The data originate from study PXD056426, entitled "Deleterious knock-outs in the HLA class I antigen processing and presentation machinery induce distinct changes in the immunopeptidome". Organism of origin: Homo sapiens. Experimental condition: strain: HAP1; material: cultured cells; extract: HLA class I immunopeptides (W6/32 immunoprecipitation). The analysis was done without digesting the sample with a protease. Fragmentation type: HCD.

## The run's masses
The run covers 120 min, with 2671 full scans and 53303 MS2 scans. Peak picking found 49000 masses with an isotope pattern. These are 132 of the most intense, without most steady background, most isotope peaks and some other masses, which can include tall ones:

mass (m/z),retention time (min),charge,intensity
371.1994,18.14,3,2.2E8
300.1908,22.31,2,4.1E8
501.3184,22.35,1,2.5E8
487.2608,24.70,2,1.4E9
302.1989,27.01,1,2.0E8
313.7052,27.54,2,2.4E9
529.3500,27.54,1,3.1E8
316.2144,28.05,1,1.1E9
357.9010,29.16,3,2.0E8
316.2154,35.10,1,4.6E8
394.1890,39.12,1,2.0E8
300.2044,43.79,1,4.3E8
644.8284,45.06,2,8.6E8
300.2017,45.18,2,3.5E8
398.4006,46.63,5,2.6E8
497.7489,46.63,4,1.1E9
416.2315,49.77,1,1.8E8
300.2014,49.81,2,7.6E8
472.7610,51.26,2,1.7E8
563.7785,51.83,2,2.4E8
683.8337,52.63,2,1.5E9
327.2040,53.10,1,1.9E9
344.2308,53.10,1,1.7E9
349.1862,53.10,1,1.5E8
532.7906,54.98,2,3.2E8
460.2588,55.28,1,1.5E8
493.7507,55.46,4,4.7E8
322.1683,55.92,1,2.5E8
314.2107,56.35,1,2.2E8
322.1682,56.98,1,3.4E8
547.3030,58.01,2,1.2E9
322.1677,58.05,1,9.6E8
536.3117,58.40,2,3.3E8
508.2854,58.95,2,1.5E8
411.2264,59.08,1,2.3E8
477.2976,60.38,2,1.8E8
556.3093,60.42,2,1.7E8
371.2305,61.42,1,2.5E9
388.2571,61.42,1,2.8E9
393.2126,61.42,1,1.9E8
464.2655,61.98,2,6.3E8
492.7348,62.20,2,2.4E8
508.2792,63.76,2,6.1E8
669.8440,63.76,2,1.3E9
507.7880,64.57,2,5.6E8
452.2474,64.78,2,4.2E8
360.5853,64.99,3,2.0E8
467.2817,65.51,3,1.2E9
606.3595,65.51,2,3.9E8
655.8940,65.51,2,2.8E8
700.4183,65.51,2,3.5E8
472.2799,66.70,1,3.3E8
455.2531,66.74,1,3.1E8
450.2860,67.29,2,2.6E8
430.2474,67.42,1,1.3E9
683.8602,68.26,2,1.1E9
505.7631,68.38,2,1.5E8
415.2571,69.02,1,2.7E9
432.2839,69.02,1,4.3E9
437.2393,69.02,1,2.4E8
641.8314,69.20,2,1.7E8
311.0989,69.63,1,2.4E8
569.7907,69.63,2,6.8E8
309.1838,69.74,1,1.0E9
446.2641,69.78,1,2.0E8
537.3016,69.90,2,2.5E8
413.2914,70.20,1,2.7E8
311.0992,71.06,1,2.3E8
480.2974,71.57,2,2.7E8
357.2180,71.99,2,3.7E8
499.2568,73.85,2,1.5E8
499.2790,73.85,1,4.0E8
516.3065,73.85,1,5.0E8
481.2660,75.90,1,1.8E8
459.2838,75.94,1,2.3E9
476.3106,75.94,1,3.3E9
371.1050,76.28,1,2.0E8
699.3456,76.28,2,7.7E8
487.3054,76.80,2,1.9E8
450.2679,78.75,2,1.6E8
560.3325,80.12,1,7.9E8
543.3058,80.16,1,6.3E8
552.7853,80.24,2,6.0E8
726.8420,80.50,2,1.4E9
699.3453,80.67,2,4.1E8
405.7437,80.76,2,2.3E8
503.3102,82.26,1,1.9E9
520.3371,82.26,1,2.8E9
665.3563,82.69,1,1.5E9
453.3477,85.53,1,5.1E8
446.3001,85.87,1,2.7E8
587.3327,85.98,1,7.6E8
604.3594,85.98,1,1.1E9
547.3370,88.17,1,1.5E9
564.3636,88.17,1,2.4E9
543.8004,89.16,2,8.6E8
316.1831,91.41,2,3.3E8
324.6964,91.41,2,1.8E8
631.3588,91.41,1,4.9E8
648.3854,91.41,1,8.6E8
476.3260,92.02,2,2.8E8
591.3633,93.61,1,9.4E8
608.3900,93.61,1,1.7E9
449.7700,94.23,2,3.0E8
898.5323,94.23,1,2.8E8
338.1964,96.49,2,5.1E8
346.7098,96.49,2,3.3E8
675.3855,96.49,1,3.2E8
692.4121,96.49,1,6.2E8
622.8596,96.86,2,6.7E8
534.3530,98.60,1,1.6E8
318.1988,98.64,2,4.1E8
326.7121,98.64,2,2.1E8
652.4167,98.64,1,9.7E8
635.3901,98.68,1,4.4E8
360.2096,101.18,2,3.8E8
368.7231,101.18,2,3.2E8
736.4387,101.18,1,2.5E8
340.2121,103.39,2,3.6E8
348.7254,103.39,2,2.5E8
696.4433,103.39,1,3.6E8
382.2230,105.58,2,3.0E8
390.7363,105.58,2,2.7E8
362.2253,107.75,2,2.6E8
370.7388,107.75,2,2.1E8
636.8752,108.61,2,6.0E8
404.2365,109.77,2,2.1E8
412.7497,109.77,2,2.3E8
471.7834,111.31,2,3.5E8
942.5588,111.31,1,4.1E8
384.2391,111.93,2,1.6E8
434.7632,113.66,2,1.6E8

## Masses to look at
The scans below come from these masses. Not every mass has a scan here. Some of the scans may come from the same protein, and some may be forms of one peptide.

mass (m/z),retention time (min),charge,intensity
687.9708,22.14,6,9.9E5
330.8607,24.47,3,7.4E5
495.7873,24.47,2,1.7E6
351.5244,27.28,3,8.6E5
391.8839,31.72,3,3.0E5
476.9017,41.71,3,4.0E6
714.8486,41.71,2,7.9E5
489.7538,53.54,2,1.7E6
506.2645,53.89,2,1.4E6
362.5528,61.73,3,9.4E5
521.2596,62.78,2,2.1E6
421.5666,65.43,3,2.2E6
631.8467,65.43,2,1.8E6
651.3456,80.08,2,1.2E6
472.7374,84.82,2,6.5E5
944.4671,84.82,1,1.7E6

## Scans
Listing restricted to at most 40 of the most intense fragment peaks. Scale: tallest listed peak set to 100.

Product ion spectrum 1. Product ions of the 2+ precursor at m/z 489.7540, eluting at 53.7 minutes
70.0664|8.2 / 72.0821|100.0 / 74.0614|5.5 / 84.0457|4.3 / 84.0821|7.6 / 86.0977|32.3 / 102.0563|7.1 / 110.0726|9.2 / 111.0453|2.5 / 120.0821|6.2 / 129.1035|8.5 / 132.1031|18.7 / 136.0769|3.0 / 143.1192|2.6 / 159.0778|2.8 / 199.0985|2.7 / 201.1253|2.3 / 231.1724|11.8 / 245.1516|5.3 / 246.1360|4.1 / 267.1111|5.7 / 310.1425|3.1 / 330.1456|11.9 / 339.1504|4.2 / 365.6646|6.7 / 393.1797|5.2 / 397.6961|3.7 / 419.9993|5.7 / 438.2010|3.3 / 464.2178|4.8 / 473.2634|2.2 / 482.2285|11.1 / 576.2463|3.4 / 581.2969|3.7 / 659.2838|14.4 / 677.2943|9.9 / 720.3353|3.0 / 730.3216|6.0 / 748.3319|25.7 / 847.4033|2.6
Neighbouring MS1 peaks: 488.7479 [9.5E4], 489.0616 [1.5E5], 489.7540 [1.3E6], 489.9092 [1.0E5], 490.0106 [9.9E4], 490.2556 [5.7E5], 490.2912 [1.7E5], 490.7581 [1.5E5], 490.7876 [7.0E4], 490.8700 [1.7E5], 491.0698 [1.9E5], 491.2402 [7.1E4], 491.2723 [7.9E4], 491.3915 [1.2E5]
Proposed peptide: HEPPDTAVL (99%)
Identified fragments: imm. P = 70.0664 | imm. V = 72.0821 | imm. T = 74.0614 | imm. E-H2O = 84.0457 | imm. L/I = 86.0977 | imm. E = 102.0563 | imm. H = 110.0726 | y1 = 132.1031 | y2 = 231.1724 | b2 = 267.1111 | internal PPD = 310.1425 | b6-H2O++ = 330.1456 | b6++ = 339.1504 | b7-H2O++ = 365.6646 | internal PPDTA = 482.2285 | b5 = 576.2463 | internal PPDTAV = 581.2969 | b6-H2O = 659.2838 | b6 = 677.2943 | a7 = 720.3353 | b7-H2O = 730.3216 | b7 = 748.3319 | b8 = 847.4033

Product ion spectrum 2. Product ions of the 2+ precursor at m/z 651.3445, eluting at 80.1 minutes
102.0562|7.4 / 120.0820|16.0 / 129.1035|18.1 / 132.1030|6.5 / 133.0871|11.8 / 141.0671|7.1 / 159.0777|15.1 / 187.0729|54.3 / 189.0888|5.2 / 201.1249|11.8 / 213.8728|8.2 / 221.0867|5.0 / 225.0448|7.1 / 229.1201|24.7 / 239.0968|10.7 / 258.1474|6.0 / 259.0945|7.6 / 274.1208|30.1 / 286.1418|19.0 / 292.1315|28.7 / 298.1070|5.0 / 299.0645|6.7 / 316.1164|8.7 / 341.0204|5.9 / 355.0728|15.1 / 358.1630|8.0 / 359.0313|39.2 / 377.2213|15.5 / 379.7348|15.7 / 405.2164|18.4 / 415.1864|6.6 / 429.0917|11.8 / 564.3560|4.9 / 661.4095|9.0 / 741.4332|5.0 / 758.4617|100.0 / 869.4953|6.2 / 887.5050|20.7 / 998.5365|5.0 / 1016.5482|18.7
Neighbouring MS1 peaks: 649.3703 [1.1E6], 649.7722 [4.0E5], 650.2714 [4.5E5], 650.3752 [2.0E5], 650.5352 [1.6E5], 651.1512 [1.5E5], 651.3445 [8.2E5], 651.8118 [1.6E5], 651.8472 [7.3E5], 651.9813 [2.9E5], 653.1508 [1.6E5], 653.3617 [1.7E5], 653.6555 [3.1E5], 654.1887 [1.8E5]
Proposed peptide: GEVEEPPRYLL (99%)
Identified fragments: imm. E = 102.0562 | y1 = 132.1030 | a2 = 159.0777 | b2 = 187.0729 | internal EV-CO = 201.1249 | internal EV = 229.1201 | a3 = 258.1474 | internal EE = 259.0945 | b3 = 286.1418 | internal EVE = 358.1630 | y6++ = 379.7348 | b4 = 415.1864 | y4 = 564.3560 | y5 = 661.4095 | y6-NH3 = 741.4332 | y6 = 758.4617 | y7-H2O = 869.4953 | y7 = 887.5050 | y8-H2O = 998.5365 | y8 = 1016.5482

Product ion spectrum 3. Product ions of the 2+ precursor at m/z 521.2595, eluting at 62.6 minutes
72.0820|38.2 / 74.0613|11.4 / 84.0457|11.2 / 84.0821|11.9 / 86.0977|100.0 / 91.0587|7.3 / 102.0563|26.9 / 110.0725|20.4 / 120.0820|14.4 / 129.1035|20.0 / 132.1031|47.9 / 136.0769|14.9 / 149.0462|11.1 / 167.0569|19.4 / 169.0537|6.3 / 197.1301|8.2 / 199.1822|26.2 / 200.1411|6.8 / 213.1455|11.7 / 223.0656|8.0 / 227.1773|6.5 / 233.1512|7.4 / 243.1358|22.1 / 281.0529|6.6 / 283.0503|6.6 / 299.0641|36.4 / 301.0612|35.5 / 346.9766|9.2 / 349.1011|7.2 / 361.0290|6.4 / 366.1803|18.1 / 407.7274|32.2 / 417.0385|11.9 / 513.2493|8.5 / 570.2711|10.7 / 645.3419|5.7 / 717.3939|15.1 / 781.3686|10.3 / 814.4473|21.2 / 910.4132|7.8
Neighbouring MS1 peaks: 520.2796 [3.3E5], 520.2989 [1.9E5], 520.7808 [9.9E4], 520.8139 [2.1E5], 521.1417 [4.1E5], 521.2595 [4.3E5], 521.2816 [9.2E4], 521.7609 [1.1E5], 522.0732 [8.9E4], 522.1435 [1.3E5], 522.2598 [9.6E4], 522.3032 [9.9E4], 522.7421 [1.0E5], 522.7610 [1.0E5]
Proposed peptide: VEHFGPNEL (99%)
Identified fragments: imm. V = 72.0820 | imm. E-H2O = 84.0457 | imm. L/I = 86.0977 | imm. E = 102.0563 | imm. H = 110.0725 | imm. F = 120.0820 | y1 = 132.1031 | y2-H2O = 243.1358 | b3 = 366.1803 | b4 = 513.2493 | b5 = 570.2711 | b7 = 781.3686 | b8 = 910.4132

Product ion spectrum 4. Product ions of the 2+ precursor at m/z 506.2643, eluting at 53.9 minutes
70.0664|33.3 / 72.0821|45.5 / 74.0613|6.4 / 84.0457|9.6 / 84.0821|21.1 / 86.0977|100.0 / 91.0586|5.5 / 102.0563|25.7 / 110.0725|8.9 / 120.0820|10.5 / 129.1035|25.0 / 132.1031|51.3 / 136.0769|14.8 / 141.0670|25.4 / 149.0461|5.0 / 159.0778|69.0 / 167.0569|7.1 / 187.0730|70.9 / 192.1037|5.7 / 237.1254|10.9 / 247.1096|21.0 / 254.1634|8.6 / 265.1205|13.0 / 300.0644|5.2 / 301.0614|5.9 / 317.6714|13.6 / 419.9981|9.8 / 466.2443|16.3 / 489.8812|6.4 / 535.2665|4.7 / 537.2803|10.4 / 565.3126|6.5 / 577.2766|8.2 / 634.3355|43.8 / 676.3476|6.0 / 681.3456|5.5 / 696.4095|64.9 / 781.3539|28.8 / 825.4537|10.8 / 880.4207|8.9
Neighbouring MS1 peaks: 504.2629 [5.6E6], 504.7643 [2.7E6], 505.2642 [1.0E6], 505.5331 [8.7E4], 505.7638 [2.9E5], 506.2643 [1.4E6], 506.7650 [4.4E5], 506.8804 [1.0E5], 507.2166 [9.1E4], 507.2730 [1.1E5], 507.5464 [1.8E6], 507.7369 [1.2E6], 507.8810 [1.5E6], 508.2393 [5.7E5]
Proposed peptide: GEEPRPDVL (98%)
Identified fragments: imm. P = 70.0664 | imm. V = 72.0821 | imm. E-H2O = 84.0457 | imm. L/I = 86.0977 | imm. E = 102.0563 | y1 = 132.1031 | a2 = 159.0778 | b2 = 187.0730 | internal PR = 254.1634 | internal PRPD = 466.2443 | internal PRPDV = 565.3126 | y6 = 696.4095 | b7 = 781.3539 | y7 = 825.4537 | b8 = 880.4207

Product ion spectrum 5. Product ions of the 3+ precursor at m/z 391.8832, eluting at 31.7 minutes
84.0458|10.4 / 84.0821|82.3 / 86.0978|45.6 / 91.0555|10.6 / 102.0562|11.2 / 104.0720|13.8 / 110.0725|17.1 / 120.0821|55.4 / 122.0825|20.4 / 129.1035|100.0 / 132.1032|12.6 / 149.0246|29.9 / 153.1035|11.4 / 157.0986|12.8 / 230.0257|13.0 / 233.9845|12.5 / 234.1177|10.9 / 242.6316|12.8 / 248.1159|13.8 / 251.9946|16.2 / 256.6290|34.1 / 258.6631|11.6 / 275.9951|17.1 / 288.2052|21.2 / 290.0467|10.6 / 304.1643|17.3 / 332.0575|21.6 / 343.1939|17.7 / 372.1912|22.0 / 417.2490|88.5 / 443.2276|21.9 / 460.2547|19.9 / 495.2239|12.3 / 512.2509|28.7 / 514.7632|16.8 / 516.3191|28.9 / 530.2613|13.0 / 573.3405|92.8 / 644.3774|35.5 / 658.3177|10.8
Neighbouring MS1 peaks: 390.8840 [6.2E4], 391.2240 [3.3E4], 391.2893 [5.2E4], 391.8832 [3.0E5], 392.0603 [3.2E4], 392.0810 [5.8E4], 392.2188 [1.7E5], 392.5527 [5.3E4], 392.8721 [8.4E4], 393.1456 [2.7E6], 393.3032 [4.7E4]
Proposed peptide: KENASAGVERL (99%)
Identified fragments: imm. E-H2O = 84.0458 | imm. K-NH3 = 84.0821 | imm. L/I = 86.0978 | imm. E = 102.0562 | internal GV-CO = 129.1035 | y1 = 132.1032 | internal GV = 157.0986 | b5-H2O++ = 256.6290 | y4++ = 258.6631 | y2 = 288.2052 | b3 = 372.1912 | y3 = 417.2490 | b4 = 443.2276 | b5-H2O = 512.2509 | y10-NH3++ = 514.7632 | y4 = 516.3191 | b5 = 530.2613 | y5 = 573.3405 | y6 = 644.3774 | b7 = 658.3177

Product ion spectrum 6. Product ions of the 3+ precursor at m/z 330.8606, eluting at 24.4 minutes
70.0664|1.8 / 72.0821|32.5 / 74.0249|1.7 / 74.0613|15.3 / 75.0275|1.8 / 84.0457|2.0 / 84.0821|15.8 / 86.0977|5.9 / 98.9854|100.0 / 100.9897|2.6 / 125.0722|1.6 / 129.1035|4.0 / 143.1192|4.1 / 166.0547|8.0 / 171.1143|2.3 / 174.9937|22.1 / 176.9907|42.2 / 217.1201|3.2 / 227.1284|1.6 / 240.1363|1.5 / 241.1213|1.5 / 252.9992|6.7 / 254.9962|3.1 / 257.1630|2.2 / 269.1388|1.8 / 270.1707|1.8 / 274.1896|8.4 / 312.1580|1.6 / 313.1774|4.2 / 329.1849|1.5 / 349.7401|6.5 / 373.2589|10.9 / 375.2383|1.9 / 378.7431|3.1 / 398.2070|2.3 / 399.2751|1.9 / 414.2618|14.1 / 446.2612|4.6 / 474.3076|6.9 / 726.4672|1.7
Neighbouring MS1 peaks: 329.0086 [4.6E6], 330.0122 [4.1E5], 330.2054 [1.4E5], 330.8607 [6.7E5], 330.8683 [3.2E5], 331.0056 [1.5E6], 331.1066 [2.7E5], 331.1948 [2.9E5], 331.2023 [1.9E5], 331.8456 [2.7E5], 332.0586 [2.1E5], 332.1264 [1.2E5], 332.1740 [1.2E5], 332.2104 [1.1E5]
Proposed peptide: KEASTTVRV (99%)
Identified fragments: imm. V = 72.0821 | imm. T = 74.0613 | imm. E-H2O = 84.0457 | imm. K-NH3 = 84.0821 | b2-H2O = 240.1363 | b2-NH3 = 241.1213 | y2-NH3 = 257.1630 | y2 = 274.1896 | b3-NH3 = 312.1580 | b3 = 329.1849 | y3 = 373.2589 | b4-H2O = 398.2070 | y4 = 474.3076

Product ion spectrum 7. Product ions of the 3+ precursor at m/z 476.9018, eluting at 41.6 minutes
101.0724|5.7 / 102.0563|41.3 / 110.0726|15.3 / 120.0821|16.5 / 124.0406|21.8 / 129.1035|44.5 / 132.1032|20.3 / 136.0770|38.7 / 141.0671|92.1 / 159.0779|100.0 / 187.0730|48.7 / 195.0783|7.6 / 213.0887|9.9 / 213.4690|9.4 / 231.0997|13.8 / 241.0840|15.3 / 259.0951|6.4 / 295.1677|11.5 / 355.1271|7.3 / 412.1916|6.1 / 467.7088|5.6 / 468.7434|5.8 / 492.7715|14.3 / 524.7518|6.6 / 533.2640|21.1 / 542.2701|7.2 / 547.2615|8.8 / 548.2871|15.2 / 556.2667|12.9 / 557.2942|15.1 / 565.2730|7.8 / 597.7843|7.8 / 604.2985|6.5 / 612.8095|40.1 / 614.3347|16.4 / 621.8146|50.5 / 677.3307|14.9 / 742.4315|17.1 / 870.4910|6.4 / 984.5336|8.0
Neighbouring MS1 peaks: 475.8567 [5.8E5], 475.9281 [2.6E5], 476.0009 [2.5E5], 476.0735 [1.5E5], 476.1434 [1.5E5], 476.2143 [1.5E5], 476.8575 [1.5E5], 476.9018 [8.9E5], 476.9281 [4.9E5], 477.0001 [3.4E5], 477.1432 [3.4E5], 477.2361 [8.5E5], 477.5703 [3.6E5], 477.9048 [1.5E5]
Proposed peptide: GEEENQKRYYL (99%)
Identified fragments: imm. Q = 101.0724 | imm. E = 102.0563 | y1 = 132.1032 | imm. Y = 136.0770 | a2 = 159.0779 | b2 = 187.0730 | internal EE-CO = 231.0997 | internal EE-H2O = 241.0840 | internal EE = 259.0951 | y2 = 295.1677 | y7++ = 492.7715 | y8-H2O++ = 548.2871 | y8++ = 557.2942 | y9-H2O++ = 612.8095 | y4 = 614.3347 | y9++ = 621.8146 | y10-H2O++ = 677.3307 | y5 = 742.4315 | y6 = 870.4910 | y7 = 984.5336

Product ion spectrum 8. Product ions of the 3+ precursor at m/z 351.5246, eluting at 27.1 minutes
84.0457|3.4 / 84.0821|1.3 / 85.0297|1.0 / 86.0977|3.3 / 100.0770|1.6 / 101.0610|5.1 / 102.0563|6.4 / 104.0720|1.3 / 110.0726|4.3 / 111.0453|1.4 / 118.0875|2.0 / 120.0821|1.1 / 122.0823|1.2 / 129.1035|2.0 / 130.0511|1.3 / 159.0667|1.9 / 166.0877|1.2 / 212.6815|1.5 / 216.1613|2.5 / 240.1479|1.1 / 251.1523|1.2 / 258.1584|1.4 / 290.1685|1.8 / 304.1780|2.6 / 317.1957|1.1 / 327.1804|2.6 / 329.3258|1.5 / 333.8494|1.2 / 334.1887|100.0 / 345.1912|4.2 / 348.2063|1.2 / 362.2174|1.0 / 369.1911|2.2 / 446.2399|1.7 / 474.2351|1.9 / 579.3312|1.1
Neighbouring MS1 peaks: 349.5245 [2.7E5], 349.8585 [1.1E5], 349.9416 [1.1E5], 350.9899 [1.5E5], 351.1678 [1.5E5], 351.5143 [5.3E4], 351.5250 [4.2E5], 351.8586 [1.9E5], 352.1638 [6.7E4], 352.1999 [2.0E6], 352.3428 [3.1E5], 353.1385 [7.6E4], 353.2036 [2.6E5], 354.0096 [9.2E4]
Proposed peptide: RTSEPLHNV (99%)
Identified fragments: imm. E-H2O = 84.0457 | imm. L/I = 86.0977 | y1-H2O = 100.0770 | imm. E = 102.0563 | imm. H = 110.0726 | y1 = 118.0875 | b2-H2O = 240.1479 | b2 = 258.1584 | y5++ = 290.1685 | a3 = 317.1957 | b3-H2O = 327.1804 | b3 = 345.1912 | y3 = 369.1911 | a4 = 446.2399 | b4 = 474.2351 | y5 = 579.3312

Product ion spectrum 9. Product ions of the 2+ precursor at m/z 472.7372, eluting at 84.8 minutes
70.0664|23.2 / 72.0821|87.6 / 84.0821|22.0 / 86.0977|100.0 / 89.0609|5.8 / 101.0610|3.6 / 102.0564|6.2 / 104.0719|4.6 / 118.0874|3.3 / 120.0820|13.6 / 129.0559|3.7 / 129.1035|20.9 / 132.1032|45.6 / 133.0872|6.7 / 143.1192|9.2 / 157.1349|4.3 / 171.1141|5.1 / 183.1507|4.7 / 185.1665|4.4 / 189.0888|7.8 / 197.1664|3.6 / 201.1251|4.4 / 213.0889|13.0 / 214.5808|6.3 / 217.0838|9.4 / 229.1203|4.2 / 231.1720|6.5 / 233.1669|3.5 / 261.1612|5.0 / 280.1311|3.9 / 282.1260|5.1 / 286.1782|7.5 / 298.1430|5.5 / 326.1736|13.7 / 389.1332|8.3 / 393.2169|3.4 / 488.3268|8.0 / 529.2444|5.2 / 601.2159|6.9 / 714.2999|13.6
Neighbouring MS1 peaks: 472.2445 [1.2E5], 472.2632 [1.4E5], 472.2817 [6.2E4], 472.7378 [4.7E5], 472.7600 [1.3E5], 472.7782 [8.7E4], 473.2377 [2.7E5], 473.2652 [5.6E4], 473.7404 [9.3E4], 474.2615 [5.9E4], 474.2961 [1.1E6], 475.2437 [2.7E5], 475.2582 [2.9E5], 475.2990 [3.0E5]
Proposed peptide: SEGDPDLVL (95%)
Identified fragments: imm. P = 70.0664 | imm. V = 72.0821 | imm. L/I = 86.0977 | imm. E = 102.0564 | y1 = 132.1032 | a2 = 189.0888 | internal DL-CO = 201.1251 | internal DP = 213.0889 | b2 = 217.0838 | internal DL = 229.1203 | y2 = 231.1720 | internal PDL = 326.1736 | b4 = 389.1332 | b6 = 601.2159 | b7 = 714.2999

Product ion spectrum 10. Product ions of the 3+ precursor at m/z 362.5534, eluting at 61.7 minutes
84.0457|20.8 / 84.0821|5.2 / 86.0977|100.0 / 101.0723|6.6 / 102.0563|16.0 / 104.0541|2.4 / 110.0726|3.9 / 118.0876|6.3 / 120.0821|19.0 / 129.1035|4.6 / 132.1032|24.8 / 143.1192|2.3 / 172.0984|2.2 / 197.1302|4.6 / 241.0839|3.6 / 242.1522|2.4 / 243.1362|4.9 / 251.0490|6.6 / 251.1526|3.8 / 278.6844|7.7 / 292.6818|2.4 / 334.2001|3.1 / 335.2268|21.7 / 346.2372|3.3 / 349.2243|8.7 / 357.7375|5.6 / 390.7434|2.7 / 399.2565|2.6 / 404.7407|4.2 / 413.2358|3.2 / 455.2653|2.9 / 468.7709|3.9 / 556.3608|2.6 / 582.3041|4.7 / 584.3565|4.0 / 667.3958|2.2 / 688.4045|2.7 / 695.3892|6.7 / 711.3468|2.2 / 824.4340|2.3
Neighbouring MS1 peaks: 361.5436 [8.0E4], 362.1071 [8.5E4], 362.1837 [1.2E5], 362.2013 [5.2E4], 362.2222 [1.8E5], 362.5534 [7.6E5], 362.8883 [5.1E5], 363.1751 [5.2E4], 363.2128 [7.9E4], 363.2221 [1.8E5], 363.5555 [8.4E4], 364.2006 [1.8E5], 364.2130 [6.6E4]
Proposed peptide: REKGILQEL (99%)
Identified fragments: imm. E-H2O = 84.0457 | imm. K-NH3 = 84.0821 | imm. L/I = 86.0977 | imm. Q = 101.0723 | imm. E = 102.0563 | y1 = 132.1032 | internal LQ = 242.1522 | y2-H2O = 243.1362 | b5++ = 292.6818 | b6++ = 349.2243 | b7-NH3++ = 404.7407 | b8-H2O++ = 468.7709 | a5 = 556.3608 | b5 = 584.3565

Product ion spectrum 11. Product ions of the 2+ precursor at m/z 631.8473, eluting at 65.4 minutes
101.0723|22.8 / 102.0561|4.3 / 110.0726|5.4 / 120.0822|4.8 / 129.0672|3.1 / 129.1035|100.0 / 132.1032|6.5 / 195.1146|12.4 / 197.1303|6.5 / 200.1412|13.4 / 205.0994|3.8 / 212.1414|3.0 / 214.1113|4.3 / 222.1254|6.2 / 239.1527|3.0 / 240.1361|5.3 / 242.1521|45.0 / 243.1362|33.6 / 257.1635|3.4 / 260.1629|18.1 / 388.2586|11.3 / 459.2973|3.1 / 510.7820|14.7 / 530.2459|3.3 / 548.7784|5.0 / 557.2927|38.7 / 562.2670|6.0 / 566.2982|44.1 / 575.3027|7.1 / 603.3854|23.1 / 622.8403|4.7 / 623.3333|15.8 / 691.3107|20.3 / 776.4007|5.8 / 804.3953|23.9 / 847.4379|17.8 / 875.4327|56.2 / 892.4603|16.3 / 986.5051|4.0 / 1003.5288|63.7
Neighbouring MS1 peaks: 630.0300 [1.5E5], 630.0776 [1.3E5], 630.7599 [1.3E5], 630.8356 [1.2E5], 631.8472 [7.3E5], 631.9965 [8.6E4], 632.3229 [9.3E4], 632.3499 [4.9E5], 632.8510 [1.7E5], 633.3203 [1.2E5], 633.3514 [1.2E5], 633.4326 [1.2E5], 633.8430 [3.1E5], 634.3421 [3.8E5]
Proposed peptide: REFEELAKQL (99%)
Identified fragments: imm. Q = 101.0723 | imm. E = 102.0561 | imm. F = 120.0822 | y1 = 132.1032 | internal AK = 200.1412 | y2-H2O = 242.1521 | y2-NH3 = 243.1362 | internal KQ = 257.1635 | y2 = 260.1629 | y3 = 388.2586 | y4 = 459.2973 | b9-H2O++ = 557.2927 | b4 = 562.2670 | b9++ = 566.2982 | parent-H2O++ = 622.8403 | parent-NH3++ = 623.3333 | b5 = 691.3107 | a6 = 776.4007 | b6 = 804.3953 | a7 = 847.4379 | b7 = 875.4327 | b8-NH3 = 986.5051 | b8 = 1003.5288

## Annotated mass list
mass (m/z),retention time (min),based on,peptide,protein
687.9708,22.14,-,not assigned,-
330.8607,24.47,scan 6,KEASTTVRV,NOMO1 (or a close relative)
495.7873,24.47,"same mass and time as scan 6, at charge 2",KEASTTVRV,NOMO1 (or a close relative)
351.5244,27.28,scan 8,RTSEPLHNV,BUB1
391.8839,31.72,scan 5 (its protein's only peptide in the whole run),KENASAGVERL,RAB13 (rests on one peptide)
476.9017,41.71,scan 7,GEEENQKRYYL,ATAD2
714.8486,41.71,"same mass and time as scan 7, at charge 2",GEEENQKRYYL,ATAD2
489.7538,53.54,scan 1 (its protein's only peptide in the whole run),HEPPDTAVL,R3HCC1L (rests on one peptide)
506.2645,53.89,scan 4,GEEPRPDVL,REXO1
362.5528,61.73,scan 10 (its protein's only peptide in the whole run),REKGILQEL,PPP1R10 (rests on one peptide)
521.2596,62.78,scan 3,VEHFGPNEL,TBRG4
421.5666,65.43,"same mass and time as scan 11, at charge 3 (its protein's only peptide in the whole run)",REFEELAKQL,GPRASP2 (rests on one peptide)
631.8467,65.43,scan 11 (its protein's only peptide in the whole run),REFEELAKQL,GPRASP2 (rests on one peptide)
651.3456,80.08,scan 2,GEVEEPPRYLL,POLR2B
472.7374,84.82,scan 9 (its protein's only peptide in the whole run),SEGDPDLVL,DHX35 (rests on one peptide)
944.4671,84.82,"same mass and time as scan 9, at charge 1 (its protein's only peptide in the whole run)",SEGDPDLVL,DHX35 (rests on one peptide)